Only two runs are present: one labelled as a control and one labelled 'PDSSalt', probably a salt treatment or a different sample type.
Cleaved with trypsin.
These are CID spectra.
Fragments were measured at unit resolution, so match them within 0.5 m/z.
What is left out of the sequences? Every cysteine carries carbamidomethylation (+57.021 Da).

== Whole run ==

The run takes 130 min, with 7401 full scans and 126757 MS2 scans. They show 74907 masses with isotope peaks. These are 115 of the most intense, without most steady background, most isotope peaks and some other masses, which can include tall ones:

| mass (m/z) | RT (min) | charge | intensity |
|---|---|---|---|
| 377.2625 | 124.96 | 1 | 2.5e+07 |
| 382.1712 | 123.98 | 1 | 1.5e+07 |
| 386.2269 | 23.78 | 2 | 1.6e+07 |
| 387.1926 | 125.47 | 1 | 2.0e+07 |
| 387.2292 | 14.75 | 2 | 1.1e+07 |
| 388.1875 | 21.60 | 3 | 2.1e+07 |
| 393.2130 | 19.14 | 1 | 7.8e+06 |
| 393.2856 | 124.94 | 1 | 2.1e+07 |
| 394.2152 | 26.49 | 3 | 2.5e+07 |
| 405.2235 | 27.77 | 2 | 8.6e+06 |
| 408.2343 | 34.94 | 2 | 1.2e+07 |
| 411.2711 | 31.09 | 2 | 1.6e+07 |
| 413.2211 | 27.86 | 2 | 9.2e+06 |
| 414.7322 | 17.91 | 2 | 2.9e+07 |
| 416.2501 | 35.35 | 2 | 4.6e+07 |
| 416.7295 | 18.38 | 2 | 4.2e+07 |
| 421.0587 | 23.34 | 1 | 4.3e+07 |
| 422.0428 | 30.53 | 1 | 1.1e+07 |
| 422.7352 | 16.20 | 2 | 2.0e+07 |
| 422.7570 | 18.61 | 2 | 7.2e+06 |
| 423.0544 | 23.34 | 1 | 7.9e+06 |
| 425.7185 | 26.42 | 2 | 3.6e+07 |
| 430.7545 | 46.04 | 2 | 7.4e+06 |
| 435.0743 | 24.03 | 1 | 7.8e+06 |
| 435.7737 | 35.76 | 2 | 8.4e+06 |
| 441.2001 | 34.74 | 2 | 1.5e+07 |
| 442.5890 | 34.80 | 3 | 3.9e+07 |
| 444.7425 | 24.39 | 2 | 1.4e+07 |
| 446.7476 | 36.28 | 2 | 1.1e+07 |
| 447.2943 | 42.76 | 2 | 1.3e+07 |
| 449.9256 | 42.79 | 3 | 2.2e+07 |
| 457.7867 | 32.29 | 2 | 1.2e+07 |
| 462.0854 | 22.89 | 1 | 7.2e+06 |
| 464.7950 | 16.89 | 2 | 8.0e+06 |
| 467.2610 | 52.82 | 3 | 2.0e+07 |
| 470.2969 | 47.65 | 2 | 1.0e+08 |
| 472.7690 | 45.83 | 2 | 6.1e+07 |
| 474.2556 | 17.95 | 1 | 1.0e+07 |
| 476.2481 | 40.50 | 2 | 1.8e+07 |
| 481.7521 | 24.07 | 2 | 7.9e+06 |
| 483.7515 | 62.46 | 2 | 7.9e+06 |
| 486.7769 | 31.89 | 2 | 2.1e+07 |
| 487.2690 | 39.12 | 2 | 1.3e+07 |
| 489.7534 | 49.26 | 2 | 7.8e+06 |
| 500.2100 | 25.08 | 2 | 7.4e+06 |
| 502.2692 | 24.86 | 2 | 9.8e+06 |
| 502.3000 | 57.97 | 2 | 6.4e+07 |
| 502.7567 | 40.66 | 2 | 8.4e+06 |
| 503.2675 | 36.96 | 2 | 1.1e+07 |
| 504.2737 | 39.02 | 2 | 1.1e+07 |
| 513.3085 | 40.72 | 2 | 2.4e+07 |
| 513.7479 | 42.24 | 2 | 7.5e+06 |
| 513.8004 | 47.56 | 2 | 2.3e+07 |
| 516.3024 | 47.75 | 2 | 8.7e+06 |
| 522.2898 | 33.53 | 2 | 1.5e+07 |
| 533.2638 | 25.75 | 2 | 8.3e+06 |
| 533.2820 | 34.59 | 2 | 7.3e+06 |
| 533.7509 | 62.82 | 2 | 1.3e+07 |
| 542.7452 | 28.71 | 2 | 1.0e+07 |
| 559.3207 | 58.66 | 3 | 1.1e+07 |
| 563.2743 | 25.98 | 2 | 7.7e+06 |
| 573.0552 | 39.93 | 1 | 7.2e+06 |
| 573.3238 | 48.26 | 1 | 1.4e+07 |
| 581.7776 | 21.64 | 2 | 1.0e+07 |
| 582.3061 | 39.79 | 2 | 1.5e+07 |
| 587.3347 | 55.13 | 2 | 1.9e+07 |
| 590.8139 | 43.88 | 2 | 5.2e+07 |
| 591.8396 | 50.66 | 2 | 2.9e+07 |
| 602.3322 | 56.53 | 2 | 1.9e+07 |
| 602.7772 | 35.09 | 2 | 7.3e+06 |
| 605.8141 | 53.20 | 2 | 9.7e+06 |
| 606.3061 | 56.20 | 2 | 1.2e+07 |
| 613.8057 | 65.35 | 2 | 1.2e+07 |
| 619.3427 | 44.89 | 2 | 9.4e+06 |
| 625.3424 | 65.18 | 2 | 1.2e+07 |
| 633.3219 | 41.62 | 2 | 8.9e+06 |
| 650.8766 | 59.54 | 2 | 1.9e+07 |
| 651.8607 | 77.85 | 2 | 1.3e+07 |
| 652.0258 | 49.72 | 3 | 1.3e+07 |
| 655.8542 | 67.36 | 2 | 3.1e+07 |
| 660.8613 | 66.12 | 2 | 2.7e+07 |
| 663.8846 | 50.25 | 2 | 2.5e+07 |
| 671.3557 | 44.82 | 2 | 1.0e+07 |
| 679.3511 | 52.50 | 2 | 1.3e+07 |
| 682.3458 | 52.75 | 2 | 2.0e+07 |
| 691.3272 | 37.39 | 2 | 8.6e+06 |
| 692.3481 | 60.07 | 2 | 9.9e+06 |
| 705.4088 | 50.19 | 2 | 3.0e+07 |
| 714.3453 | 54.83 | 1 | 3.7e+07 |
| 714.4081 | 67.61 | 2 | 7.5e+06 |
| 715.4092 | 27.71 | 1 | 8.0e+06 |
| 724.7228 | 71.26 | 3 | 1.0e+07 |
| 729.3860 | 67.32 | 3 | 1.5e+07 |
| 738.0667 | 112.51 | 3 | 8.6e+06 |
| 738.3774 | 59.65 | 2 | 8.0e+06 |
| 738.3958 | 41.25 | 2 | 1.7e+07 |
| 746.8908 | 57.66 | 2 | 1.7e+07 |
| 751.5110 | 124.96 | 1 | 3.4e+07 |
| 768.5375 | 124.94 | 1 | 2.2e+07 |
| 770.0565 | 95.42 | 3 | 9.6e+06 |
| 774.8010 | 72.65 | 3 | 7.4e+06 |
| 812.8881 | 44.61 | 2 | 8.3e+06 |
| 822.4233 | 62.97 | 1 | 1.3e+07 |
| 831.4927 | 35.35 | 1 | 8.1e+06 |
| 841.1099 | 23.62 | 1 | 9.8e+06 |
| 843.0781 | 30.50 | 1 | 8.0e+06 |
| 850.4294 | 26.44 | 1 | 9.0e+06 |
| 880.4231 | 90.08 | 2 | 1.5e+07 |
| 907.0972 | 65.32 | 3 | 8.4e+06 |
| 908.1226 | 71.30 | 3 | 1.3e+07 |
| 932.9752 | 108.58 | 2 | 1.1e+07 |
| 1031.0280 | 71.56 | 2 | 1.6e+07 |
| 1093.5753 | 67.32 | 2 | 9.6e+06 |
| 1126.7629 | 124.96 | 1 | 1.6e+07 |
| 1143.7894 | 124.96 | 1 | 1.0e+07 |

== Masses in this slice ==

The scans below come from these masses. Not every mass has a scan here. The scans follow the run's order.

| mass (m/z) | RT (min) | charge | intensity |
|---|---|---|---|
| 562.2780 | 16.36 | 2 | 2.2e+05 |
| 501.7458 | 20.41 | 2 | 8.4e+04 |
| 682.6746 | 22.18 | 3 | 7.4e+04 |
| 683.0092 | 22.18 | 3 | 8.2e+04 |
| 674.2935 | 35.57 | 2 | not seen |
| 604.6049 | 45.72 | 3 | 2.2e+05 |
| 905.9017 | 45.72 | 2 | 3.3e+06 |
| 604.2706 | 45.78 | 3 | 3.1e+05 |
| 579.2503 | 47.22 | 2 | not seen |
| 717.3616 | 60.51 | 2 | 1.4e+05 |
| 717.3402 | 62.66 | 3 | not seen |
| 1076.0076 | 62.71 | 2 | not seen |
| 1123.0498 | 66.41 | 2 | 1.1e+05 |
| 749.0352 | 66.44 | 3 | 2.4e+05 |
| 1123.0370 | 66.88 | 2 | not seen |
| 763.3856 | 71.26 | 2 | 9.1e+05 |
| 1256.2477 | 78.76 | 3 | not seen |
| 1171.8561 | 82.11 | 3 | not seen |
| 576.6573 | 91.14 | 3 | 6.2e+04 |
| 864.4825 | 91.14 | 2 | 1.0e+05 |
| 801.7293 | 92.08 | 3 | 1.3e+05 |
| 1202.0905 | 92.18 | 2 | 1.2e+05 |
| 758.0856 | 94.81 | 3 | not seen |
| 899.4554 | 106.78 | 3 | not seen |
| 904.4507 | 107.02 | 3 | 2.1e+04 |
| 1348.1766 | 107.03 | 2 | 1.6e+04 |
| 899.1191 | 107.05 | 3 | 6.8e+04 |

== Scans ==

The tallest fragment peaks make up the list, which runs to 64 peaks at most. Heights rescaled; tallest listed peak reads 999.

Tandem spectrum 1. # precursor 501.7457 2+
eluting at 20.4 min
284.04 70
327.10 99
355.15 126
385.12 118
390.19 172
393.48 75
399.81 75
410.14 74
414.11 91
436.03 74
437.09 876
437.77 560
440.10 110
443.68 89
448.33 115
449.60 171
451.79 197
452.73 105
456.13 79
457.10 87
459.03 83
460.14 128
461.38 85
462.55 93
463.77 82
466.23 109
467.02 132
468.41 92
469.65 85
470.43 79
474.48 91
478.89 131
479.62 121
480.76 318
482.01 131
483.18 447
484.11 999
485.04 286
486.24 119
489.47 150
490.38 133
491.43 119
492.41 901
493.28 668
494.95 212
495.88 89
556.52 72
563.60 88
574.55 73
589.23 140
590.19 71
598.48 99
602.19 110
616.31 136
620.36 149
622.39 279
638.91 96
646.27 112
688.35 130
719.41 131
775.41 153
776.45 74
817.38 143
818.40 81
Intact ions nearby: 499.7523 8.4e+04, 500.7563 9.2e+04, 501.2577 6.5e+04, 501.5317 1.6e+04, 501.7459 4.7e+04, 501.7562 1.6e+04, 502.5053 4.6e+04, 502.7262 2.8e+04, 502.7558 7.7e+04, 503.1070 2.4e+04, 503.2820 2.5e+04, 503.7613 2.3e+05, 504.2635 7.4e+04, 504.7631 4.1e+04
Peptide call: GQEVAEDVR
Conf.: very likely
Annotated peaks:
414.11,b4
492.41,precursor-H2O^2+
589.23,y5
590.19,y5 isotope
688.35,y6
817.38,y7
818.40,y7 isotope

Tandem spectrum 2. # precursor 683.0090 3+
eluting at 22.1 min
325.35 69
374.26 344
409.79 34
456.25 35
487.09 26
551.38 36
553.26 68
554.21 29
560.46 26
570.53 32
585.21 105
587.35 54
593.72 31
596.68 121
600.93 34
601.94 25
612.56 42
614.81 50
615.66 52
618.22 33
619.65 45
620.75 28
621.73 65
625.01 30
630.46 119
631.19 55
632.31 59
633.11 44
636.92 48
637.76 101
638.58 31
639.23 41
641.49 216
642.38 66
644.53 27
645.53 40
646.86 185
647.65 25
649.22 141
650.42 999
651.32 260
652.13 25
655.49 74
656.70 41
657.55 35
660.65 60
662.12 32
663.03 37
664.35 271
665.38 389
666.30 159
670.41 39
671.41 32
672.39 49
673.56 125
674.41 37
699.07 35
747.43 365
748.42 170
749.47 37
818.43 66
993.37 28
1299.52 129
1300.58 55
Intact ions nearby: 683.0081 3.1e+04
Peptide call: RPNTGGAGGGGTSSAAPPPPPSR with an M+1 precursor
Conf.: toss-up
Annotated peaks:
374.26,y7^2+
456.25,y4
553.26,y5
554.21,y5 isotope
614.81,b15^2+
632.31,y6-H2O
641.49,b16-H2O^2+
650.42,y6 or b16^2+
747.43,y7
748.42,y7 isotope
818.43,y8
1299.52,b16
1300.58,b16 isotope

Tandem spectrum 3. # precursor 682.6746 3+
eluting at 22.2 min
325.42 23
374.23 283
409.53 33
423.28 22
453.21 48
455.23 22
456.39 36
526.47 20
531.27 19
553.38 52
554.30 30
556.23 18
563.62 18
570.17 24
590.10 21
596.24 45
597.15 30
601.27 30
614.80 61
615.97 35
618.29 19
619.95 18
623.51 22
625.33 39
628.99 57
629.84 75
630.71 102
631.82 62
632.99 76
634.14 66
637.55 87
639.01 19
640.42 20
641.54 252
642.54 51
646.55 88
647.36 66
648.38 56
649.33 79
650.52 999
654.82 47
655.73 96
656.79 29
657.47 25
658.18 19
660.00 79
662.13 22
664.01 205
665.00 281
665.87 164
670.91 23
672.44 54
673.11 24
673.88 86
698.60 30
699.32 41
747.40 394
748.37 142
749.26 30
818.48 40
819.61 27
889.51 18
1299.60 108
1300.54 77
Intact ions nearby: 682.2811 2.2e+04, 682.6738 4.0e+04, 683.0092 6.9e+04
Peptide call: RPNTGGAGGGGTSSAAPPPPPSR
Conf.: very likely
Annotated peaks:
374.23,y7^2+
456.39,y4
553.38,y5
614.80,b15^2+
641.54,b16-H2O^2+
650.52,b16^2+ or y6
747.40,y7
748.37,y7 isotope
818.48,y8
889.51,y9
1299.60,b16
1300.54,b16 isotope

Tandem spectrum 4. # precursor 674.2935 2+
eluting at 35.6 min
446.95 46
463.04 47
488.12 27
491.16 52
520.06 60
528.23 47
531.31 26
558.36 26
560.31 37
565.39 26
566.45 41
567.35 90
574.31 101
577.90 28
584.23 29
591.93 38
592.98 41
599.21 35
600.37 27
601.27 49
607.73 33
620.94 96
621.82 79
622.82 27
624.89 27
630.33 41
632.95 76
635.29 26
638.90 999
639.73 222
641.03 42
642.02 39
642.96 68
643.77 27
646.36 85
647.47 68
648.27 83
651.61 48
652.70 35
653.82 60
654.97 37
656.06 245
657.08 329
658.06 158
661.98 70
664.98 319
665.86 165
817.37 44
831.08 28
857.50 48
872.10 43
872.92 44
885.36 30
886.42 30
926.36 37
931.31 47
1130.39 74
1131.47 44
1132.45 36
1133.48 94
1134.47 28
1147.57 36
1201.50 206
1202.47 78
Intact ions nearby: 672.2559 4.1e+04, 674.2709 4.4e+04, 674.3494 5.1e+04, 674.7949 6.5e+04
Peptide call: SLSENFAHDEAQ
Conf.: near certain
Annotated peaks:
531.31,b5
574.31,y10^2+
599.21,y5
664.98,precursor-H2O^2+
817.37,y7
886.42,b8
931.31,y8
1147.57,y10
1201.50,b11
1202.47,b11 isotope

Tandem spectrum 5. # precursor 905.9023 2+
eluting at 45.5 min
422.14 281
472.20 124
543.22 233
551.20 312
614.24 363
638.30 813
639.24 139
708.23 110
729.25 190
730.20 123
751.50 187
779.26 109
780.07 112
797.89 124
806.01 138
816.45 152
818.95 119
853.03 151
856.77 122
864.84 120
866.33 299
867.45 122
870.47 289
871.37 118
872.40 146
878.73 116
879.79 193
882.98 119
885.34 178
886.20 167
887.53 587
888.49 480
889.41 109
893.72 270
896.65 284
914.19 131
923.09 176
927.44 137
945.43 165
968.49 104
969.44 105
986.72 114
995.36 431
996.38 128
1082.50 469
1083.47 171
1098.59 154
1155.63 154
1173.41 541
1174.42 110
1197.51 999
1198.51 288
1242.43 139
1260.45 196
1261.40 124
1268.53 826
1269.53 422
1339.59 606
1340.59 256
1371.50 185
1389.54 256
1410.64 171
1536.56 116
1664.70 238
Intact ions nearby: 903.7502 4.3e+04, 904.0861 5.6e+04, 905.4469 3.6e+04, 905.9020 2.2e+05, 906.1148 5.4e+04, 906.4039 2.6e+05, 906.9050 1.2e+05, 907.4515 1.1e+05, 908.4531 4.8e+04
Peptide call: AEEAAAADSEDLSEFQK
Conf.: near certain
Annotated peaks:
422.14,y3
472.20,b5
543.22,b6
551.20,y4
614.24,b7
638.30,y5
639.24,y5 isotope
729.25,b8
751.50,y6
806.01,y15^2+
866.33,y7
867.45,y7 isotope
870.47,y16^2+
945.43,b10
995.36,y8
996.38,y8 isotope
1082.50,y9
1083.47,y9 isotope
1173.41,b12
1174.42,b12 isotope
1197.51,y10
1198.51,y10 isotope
1242.43,b13-H2O
1260.45,b13
1261.40,b13 isotope
1268.53,y11
1269.53,y11 isotope
1339.59,y12
1340.59,y12 isotope
1371.50,b14-H2O
1389.54,b14
1410.64,y13
1536.56,b15
1664.70,b16

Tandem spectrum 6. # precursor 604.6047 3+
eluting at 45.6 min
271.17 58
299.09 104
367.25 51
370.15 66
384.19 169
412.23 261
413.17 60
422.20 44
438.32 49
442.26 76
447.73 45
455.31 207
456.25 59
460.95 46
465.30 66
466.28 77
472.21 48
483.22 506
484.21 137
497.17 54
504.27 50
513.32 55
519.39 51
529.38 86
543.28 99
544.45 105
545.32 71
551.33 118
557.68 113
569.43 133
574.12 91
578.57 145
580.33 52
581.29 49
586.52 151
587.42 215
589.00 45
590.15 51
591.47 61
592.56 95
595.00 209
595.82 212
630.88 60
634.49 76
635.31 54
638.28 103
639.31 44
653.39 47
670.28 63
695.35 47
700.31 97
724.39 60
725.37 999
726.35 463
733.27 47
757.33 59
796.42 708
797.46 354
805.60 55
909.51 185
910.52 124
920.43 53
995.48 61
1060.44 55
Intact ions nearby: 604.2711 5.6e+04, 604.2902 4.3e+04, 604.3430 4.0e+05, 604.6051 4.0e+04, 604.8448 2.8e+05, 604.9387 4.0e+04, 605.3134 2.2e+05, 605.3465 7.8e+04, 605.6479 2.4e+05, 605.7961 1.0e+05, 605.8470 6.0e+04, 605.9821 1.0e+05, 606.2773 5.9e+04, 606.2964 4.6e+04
Peptide call: AEEAAAADSEDLSEFQK with an M+1 precursor
Conf.: near certain
Annotated peaks:
422.20,y3
472.21,b5
543.28,b6
551.33,y4
578.57,b12-H2O^2+
587.42,b12^2+
630.88,b13^2+
638.28,y5
639.31,y5 isotope
670.28,y12^2+
695.35,b14^2+
995.48,y8
1060.44,b11

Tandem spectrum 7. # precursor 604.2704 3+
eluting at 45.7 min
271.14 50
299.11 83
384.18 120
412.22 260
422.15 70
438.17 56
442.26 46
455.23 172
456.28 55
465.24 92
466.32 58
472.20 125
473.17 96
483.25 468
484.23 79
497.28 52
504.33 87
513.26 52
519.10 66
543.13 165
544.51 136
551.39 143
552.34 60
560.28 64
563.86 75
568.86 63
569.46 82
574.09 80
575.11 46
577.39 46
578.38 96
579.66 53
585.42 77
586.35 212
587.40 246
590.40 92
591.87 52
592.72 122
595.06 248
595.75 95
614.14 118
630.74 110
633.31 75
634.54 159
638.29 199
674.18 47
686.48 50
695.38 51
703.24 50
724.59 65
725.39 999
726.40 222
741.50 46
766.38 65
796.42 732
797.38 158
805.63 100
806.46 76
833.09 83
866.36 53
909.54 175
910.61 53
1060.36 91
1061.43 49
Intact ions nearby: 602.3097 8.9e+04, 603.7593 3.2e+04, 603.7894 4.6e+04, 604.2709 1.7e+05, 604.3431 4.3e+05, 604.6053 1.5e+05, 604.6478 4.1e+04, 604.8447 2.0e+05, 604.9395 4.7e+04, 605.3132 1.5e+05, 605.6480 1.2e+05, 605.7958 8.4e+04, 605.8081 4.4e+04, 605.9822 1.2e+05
Same neutral mass as scan 5, at another charge and at about the same time. Shared peaks include scan 5's b5, b6, b7, y3, y4, y5 and y7.
Peptide call: AEEAAAADSEDLSEFQK
Conf.: near certain
Annotated peaks:
422.15,y3
472.20,b5
543.13,b6
551.39,y4
552.34,y4 isotope
578.38,b12-H2O^2+
586.35,a7
587.40,b12^2+
590.40,y10-H2O^2+
614.14,b7
630.74,b13^2+
638.29,y5
695.38,b14^2+
741.50,y14^2+
833.09,b16^2+
866.36,y7
1060.36,b11
1061.43,b11 isotope

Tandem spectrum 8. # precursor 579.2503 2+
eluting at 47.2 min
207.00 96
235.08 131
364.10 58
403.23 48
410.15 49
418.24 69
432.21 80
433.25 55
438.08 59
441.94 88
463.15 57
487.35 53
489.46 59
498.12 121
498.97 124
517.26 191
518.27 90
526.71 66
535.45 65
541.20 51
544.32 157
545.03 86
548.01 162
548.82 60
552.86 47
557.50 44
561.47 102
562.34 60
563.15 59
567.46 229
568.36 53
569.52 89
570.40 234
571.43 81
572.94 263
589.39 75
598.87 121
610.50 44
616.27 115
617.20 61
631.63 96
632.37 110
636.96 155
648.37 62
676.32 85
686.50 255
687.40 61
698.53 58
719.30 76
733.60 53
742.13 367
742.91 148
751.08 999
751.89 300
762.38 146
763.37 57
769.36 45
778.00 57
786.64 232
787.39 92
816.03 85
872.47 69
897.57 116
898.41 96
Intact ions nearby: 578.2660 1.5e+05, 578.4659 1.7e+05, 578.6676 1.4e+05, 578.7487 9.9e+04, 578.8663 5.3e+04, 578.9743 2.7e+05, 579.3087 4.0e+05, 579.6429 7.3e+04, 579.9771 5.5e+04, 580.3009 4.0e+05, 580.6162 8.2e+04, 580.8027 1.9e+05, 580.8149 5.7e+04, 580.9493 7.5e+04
Peptide call: unassigned

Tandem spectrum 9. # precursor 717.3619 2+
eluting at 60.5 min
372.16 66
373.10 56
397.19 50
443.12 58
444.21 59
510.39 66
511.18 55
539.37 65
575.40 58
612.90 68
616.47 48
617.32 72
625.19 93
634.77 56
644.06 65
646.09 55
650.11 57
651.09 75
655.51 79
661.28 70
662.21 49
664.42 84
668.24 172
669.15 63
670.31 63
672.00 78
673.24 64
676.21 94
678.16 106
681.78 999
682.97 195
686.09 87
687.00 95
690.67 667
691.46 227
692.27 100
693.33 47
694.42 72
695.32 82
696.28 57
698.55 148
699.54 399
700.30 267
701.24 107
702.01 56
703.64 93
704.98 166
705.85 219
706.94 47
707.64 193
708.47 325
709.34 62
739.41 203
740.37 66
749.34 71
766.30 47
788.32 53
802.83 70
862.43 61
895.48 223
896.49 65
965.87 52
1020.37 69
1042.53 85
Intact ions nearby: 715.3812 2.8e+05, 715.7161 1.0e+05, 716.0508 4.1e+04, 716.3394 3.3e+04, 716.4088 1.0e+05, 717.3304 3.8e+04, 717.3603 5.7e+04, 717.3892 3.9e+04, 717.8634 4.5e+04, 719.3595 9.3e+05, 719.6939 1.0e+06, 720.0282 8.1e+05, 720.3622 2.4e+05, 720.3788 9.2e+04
Peptide call: YNNFGVASALIQH
Conf.: near certain
Annotated peaks:
397.19,y3
510.39,y4
668.24,y6
669.15,y6 isotope
695.32,b6
708.47,precursor-H2O^2+
739.41,y7
740.37,y7 isotope
749.34,b7-NH3
766.30,b7
895.48,y9
1020.37,b10-NH3
1042.53,y10

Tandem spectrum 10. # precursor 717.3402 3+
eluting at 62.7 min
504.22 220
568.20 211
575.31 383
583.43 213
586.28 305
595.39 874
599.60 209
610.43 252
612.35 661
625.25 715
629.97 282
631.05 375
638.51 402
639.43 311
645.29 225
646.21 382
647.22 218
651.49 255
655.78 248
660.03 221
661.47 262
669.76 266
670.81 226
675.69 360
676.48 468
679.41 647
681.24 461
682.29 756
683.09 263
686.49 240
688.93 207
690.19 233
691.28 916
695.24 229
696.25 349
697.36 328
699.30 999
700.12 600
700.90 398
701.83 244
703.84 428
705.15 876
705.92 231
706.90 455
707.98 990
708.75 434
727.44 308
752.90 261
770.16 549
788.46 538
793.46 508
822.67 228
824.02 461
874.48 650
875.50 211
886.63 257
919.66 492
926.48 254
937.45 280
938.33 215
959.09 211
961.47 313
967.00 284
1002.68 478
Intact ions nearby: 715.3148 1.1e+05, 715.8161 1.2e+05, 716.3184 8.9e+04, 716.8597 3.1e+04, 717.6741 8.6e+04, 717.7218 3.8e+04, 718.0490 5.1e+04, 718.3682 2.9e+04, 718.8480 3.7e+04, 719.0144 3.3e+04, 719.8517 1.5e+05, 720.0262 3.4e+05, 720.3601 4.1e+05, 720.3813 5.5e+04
Peptide call: ANCIDSTQAPEAVFAAEVEK
Conf.: very likely
Annotated peaks:
504.22,y4
575.31,y5
595.39,y11^2+
629.97,b12^2+
631.05,y12^2+
646.21,y6
679.41,b13^2+
695.24,y13^2+
752.90,b14^2+
788.46,b15^2+
793.46,y7
824.02,b16^2+
961.47,b9
1002.68,b19^2+

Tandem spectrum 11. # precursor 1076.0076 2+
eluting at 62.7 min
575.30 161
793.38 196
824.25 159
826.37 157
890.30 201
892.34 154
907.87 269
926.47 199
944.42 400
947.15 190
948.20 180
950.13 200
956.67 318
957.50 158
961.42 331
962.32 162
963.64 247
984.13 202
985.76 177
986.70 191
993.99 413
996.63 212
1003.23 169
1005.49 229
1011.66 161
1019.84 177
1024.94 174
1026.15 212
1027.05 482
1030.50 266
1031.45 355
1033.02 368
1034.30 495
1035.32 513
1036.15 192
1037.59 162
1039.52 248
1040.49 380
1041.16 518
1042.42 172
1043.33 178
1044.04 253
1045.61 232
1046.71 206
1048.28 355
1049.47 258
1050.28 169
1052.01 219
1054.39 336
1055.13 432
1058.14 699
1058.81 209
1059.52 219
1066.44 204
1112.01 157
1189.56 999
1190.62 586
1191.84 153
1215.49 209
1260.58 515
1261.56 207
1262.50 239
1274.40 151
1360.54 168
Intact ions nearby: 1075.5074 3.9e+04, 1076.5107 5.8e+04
Peptide call: ANCIDSTQAPEAVFAAEVEK with an M+1 precursor
Conf.: very likely
Annotated peaks:
575.30,y5
793.38,y7
890.30,b8
892.34,y8
944.42,b9-NH3
961.42,b9
962.32,b9 isotope
963.64,y9
1040.49,y19^2+ or b10-H2O
1066.44,precursor-H2O^2+
1189.56,y11
1190.62,y11 isotope
1260.58,y12
1261.56,y12 isotope

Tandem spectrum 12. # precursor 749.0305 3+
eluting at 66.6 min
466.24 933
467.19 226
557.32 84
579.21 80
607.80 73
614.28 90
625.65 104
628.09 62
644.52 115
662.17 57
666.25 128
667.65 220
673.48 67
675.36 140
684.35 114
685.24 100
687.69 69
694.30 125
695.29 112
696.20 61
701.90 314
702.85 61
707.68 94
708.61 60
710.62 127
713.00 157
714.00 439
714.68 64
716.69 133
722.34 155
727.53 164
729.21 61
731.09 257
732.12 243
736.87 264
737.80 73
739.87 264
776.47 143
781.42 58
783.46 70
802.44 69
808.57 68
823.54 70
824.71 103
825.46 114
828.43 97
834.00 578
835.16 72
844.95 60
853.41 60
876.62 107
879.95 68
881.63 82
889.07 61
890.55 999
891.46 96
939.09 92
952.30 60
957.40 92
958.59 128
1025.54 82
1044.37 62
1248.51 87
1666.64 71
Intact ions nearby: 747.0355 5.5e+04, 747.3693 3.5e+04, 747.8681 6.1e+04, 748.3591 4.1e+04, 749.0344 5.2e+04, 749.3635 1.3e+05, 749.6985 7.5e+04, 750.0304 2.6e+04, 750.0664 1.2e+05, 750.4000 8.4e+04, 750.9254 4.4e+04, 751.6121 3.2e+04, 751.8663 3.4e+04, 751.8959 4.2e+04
Peptide call: VGEGAAAQCISGFTAMDIPPPR
Conf.: very likely
Annotated peaks:
466.24,y4
579.21,y5
666.25,b8-H2O or b14-H2O^2+
675.36,b14^2+
684.35,b8
694.30,y6
710.62,b15^2+
776.47,b16^2+
781.42,y14^2+
825.46,y7
834.00,b17^2+
890.55,b18^2+
939.09,b19^2+
952.30,y18^2+
957.40,b10
1044.37,b11
1248.51,b13
1666.64,b17

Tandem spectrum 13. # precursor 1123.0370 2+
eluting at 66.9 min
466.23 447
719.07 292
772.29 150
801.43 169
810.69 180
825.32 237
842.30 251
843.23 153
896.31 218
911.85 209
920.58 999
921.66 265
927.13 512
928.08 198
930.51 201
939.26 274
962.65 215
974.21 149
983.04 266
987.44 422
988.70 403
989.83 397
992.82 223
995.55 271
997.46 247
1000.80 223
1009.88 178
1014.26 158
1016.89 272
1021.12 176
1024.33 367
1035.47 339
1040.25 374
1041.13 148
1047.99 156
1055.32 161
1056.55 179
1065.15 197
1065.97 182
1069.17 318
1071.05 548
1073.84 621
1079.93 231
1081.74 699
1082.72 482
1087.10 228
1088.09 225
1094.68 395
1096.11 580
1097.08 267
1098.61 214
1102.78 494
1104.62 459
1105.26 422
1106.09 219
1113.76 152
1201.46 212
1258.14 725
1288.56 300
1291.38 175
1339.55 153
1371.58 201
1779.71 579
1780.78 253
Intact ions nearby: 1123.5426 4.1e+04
Peptide call: VGEGAAAQCISGFTAMDIPPPR
Conf.: very likely
Annotated peaks:
466.23,y4
825.32,y7
896.31,y8
939.26,b10-H2O
997.46,y9
1073.84,y21^2+
1201.46,y11
1288.56,y12
1779.71,b18
1780.78,b18 isotope

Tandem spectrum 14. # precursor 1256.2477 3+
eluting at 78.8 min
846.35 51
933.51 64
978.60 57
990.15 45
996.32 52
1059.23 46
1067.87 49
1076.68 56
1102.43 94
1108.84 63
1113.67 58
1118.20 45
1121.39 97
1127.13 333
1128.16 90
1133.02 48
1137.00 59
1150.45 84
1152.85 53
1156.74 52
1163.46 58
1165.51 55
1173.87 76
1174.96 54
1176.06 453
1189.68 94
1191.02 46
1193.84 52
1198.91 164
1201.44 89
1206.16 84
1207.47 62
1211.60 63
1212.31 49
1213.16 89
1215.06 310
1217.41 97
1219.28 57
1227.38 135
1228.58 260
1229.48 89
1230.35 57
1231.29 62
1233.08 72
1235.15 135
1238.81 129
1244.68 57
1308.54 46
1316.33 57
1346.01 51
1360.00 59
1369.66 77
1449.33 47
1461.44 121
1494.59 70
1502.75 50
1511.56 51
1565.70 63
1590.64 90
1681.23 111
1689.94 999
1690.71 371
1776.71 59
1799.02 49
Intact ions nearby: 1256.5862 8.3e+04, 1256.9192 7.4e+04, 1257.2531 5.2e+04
Peptide call: GIAFPTCVSVNNTVCHFSPLATDDSVLEENDMVK
Conf.: very likely
Annotated peaks:
933.51,b9
1076.68,y9
1127.13,y30^3+
1137.00,b21^2+
1163.46,y10
1176.06,y31^3+
1461.44,y26^2+
1494.59,y13
1565.70,y14
1590.64,y28^2+
1681.23,y30-NH3^2+ or y30-H2O^2+
1689.94,y30^2+
1799.02,y32^2+

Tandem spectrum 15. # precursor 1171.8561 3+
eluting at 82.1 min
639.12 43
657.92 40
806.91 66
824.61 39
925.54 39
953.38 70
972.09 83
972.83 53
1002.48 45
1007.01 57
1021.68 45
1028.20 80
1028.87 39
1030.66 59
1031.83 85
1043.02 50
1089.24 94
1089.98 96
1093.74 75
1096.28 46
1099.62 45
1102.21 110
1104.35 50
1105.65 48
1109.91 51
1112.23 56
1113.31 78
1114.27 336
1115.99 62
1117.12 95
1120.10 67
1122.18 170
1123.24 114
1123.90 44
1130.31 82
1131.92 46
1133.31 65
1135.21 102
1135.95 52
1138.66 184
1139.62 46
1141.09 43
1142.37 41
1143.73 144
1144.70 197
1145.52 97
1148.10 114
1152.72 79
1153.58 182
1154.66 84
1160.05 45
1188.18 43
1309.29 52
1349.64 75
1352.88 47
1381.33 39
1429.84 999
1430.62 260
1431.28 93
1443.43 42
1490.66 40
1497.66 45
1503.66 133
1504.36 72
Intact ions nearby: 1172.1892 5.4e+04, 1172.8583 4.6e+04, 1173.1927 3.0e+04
Peptide call: FSNCFPGSEAVDFISEDQYLERDEAVEFGR
Conf.: very likely
Annotated peaks:
972.09,y16^2+
1102.21,y18^2+
1309.29,y22^2+
1352.88,y23^2+
1381.33,y24^2+
1429.84,y25^2+
1503.66,b26^2+ or y26^2+

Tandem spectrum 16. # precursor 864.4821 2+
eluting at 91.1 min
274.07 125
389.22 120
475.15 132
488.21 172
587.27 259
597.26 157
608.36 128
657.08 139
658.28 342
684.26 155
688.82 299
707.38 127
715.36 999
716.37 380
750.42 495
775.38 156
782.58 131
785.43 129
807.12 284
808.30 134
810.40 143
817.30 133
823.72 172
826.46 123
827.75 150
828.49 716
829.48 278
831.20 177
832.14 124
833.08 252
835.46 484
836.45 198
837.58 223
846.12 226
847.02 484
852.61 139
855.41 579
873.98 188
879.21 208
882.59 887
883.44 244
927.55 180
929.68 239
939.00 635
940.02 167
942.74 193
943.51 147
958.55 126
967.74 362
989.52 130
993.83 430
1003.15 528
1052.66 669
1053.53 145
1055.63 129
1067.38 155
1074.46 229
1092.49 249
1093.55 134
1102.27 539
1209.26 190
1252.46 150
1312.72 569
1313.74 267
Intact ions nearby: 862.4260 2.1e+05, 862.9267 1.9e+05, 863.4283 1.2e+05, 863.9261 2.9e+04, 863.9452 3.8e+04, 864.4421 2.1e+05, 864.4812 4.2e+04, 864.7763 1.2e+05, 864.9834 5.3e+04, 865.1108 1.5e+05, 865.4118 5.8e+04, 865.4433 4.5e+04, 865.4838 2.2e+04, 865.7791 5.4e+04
Peptide call: WAGTPLLLEASELLSK
Conf.: very likely
Annotated peaks:
608.36,b6-H2O or y11^2+
657.08,y12^2+
707.38,y13^2+
852.61,b8
855.41,precursor-H2O^2+
989.52,y9
1052.66,b10
1053.53,b10 isotope
1102.27,y10
1312.72,y12
1313.74,y12 isotope

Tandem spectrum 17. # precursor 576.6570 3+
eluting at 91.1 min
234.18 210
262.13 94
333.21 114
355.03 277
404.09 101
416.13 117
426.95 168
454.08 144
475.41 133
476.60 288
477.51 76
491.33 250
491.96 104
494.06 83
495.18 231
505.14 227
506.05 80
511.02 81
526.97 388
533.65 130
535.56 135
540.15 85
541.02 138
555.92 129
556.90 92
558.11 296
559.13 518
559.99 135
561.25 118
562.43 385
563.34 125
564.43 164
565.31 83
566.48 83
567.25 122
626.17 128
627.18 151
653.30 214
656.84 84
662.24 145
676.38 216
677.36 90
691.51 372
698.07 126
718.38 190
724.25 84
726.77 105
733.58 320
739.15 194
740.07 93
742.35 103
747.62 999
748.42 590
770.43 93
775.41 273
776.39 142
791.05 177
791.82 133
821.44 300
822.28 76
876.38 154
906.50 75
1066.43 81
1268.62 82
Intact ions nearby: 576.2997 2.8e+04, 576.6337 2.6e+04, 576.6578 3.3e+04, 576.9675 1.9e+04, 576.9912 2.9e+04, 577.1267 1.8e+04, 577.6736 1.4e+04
Peptide call: WAGTPLLLEASELLSK
Conf.: near certain
Annotated peaks:
234.18,y2
416.13,b4
426.95,b8^2+
491.33,b9^2+
495.18,b5-H2O or y9^2+
526.97,b10^2+
656.84,y12^2+
676.38,y6
677.36,y6 isotope
691.51,b13^2+
747.62,y7 or b14^2+
876.38,y8
1268.62,b12

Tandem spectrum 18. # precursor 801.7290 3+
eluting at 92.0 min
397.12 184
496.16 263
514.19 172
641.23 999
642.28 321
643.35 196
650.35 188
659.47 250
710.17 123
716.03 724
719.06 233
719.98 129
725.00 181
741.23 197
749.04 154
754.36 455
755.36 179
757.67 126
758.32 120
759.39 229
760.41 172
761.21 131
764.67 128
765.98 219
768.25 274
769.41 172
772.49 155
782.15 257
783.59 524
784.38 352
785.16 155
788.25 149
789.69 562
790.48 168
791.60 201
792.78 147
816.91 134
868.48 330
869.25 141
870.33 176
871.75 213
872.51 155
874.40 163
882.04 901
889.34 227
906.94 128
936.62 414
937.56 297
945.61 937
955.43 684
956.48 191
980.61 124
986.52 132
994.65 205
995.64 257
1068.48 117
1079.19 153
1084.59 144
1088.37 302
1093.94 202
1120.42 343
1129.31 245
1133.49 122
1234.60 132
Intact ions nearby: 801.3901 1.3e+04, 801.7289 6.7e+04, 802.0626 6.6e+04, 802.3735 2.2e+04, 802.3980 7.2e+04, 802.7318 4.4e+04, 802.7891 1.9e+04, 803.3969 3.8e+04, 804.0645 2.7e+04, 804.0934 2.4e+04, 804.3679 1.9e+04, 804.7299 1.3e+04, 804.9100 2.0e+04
Peptide call: EVWVFDIDETTLSNLPYYAK
Conf.: near certain
Annotated peaks:
397.12,b3-H2O
496.16,b4-H2O
514.19,b4
641.23,y5
642.28,y5 isotope
716.03,b12-H2O^2+
725.00,b12^2+
754.36,y6
755.36,y6 isotope
758.32,b6-H2O or y13^2+
768.25,b13^2+
868.48,y7
882.04,b15^2+
889.34,b7
945.61,y16^2+
955.43,y8
956.48,y8 isotope
1068.48,y9
1084.59,b18-H2O^2+
1088.37,y18^2+
1093.94,b18^2+
1133.49,b9
1234.60,b10

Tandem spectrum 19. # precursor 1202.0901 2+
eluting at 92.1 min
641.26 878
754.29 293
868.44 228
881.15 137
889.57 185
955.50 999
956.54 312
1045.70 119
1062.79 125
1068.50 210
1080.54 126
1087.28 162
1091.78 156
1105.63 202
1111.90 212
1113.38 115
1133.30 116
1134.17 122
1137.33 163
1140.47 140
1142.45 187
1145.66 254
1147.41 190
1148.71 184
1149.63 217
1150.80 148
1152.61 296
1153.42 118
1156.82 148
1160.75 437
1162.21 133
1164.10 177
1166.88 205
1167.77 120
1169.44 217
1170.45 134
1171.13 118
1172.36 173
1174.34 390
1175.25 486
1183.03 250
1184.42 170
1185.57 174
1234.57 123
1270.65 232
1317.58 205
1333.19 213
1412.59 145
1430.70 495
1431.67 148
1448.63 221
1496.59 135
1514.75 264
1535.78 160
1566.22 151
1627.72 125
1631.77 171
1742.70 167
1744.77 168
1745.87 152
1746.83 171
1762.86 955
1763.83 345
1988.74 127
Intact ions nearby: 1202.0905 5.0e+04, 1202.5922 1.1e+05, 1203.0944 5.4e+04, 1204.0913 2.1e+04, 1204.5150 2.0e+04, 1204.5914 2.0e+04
The same neutral mass as scan 18, at another charge and at about the same time. Shared peaks include that scan's b10, y5, y6, y7, y8 and y9.
Peptide call: EVWVFDIDETTLSNLPYYAK
Conf.: near certain
Annotated peaks:
641.26,y5
754.29,y6
868.44,y7
955.50,y8
956.54,y8 isotope
1068.50,y9
1169.44,y10
1170.45,y10 isotope
1234.57,b10
1270.65,y11
1317.58,b11-H2O
1430.70,b12-H2O
1431.67,b12-H2O isotope
1448.63,b12
1514.75,y13
1535.78,b13
1627.72,y14
1631.77,b14-H2O
1742.70,y15
1744.77,b15-H2O
1745.87,b15-H2O isotope
1762.86,b15
1763.83,b15 isotope

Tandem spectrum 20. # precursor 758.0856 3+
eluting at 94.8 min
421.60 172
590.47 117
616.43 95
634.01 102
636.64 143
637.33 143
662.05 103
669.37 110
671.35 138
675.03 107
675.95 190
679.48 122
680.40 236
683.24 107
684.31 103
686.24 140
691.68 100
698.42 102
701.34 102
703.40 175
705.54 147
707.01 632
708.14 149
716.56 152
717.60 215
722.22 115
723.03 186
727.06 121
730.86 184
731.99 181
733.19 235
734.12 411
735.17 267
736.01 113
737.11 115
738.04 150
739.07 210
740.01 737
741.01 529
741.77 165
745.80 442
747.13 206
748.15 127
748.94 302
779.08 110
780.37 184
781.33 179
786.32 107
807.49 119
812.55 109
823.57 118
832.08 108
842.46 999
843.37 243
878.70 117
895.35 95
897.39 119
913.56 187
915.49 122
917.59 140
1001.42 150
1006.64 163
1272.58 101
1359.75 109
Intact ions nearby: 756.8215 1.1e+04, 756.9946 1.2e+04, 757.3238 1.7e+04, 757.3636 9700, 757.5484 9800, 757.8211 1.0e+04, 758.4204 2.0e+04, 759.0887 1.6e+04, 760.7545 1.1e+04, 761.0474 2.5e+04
Peptide call: IFISELLVDELSAPSQEIIR
Conf.: very likely
Annotated peaks:
590.47,b5
679.48,y12^2+
680.40,b12^2+
703.40,b6
707.01,b13-H2O^2+
842.46,y7
843.37,y7 isotope
913.56,y8
915.49,b8
1006.64,y18^2+
1272.58,b11
1359.75,b12

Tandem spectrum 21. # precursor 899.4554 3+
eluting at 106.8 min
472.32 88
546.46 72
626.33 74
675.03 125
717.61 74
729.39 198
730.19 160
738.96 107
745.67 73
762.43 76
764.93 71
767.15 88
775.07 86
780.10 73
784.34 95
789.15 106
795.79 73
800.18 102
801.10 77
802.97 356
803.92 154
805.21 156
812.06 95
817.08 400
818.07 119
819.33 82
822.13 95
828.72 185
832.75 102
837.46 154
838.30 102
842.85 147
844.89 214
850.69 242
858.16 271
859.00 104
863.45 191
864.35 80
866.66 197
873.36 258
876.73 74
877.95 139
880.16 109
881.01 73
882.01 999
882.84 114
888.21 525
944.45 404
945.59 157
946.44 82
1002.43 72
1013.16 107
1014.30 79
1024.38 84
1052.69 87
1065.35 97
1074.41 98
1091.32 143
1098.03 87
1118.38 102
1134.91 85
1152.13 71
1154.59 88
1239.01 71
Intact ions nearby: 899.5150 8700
Peptide call: LVTLSDQDILEMVFFPVVNEACR with an M+1 precursor
Conf.: toss-up
Annotated peaks:
546.46,y9^2+
729.39,b13^2+ or a7
802.97,b14^2+
876.73,b15^2+
944.45,y8
945.59,y8 isotope
1024.38,b18^2+
1091.32,y9 or y18^2+
1134.91,y19^2+

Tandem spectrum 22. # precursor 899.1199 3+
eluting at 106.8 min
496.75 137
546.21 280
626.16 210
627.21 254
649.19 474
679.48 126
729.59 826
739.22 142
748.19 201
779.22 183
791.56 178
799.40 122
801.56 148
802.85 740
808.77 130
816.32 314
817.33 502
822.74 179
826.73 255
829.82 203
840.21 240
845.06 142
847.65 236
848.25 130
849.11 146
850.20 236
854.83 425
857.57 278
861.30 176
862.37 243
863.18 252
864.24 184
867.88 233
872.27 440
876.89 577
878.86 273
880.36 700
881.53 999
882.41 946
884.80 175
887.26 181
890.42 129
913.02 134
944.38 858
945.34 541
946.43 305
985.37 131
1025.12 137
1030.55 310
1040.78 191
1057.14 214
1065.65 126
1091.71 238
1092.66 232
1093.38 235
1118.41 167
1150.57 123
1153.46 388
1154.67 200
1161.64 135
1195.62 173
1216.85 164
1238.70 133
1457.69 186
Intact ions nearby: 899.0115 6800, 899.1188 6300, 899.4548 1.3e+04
Peptide call: LVTLSDQDILEMVFFPVVNEACR
Conf.: very likely
Annotated peaks:
546.21,y9^2+
649.19,y5
729.59,b13^2+
748.19,y6
799.40,y13^2+
802.85,b14^2+
872.27,b8
876.89,b15^2+
944.38,y8
945.34,y8 isotope
985.37,b9
1091.71,y18^2+ or y9
1238.70,y10
1457.69,b13

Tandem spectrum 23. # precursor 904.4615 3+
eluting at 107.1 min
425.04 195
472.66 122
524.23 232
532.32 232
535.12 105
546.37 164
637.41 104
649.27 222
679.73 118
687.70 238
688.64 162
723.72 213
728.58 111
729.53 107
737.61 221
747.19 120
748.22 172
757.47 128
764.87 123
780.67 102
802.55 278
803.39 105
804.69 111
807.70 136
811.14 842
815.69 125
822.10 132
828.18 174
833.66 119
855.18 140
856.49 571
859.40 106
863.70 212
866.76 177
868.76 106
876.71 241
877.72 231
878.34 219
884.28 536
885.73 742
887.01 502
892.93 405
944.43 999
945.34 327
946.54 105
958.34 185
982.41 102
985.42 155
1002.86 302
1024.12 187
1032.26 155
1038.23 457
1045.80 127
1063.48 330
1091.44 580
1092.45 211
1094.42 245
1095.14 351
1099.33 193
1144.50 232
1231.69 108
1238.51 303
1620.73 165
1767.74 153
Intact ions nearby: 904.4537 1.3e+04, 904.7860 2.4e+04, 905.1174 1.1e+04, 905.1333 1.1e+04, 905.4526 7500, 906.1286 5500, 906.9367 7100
Compared with scan 22, this peptide measures about 16.02 Da heavier. The peaks in common include scan 22's b9, y5, y6, y8, y9^2+ and y10. Moved by the same mass, divided by the ion's charge: scan 22's b13^2+ to 737.61, b14^2+ to 811.14, y13^2+ to 807.70.
Peptide call: LVTLSDQDILEM(+15.99)VFFPVVNEACR
Conf.: very likely
Annotated peaks:
472.66,y8^2+
535.12,y4
546.37,y9^2+
649.27,y5
687.70,b12^2+
728.58,b13-H2O^2+
737.61,b13^2+
748.22,y6
757.47,b7
807.70,y13^2+
811.14,b14^2+
863.70,y14^2+
884.28,b15^2+
944.43,y8
945.34,y8 isotope
982.41,b17^2+
985.42,b9
1032.26,b18^2+
1091.44,y9
1092.45,y9 isotope
1099.33,y18^2+
1144.50,b20-H2O^2+
1238.51,y10
1620.73,b14
1767.74,b15

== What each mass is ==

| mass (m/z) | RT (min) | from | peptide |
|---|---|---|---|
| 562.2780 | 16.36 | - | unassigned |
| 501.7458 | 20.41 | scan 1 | GQEVAEDVR |
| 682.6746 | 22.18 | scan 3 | RPNTGGAGGGGTSSAAPPPPPSR |
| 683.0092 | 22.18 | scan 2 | RPNTGGAGGGGTSSAAPPPPPSR with an M+1 precursor (uncertain) |
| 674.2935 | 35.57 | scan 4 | SLSENFAHDEAQ |
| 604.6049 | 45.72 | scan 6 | AEEAAAADSEDLSEFQK with an M+1 precursor |
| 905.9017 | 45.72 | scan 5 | AEEAAAADSEDLSEFQK |
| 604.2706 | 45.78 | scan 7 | AEEAAAADSEDLSEFQK |
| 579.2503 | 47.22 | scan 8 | unassigned |
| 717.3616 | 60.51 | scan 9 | YNNFGVASALIQH |
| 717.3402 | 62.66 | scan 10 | ANCIDSTQAPEAVFAAEVEK |
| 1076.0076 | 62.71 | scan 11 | ANCIDSTQAPEAVFAAEVEK with an M+1 precursor |
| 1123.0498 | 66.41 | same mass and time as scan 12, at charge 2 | VGEGAAAQCISGFTAMDIPPPR |
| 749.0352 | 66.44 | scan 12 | VGEGAAAQCISGFTAMDIPPPR |
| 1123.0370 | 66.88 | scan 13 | VGEGAAAQCISGFTAMDIPPPR |
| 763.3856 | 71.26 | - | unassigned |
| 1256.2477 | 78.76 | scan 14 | GIAFPTCVSVNNTVCHFSPLATDDSVLEENDMVK |
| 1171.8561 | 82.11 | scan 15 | FSNCFPGSEAVDFISEDQYLERDEAVEFGR |
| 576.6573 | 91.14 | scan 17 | WAGTPLLLEASELLSK |
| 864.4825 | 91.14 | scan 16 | WAGTPLLLEASELLSK |
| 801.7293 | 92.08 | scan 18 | EVWVFDIDETTLSNLPYYAK |
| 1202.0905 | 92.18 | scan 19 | EVWVFDIDETTLSNLPYYAK |
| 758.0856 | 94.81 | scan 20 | IFISELLVDELSAPSQEIIR |
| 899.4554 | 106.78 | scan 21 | LVTLSDQDILEMVFFPVVNEACR with an M+1 precursor (only a guess) |
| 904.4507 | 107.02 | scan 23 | LVTLSDQDILEM(+15.99)VFFPVVNEACR |
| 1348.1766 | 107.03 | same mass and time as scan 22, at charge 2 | LVTLSDQDILEMVFFPVVNEACR |
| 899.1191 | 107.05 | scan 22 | LVTLSDQDILEMVFFPVVNEACR |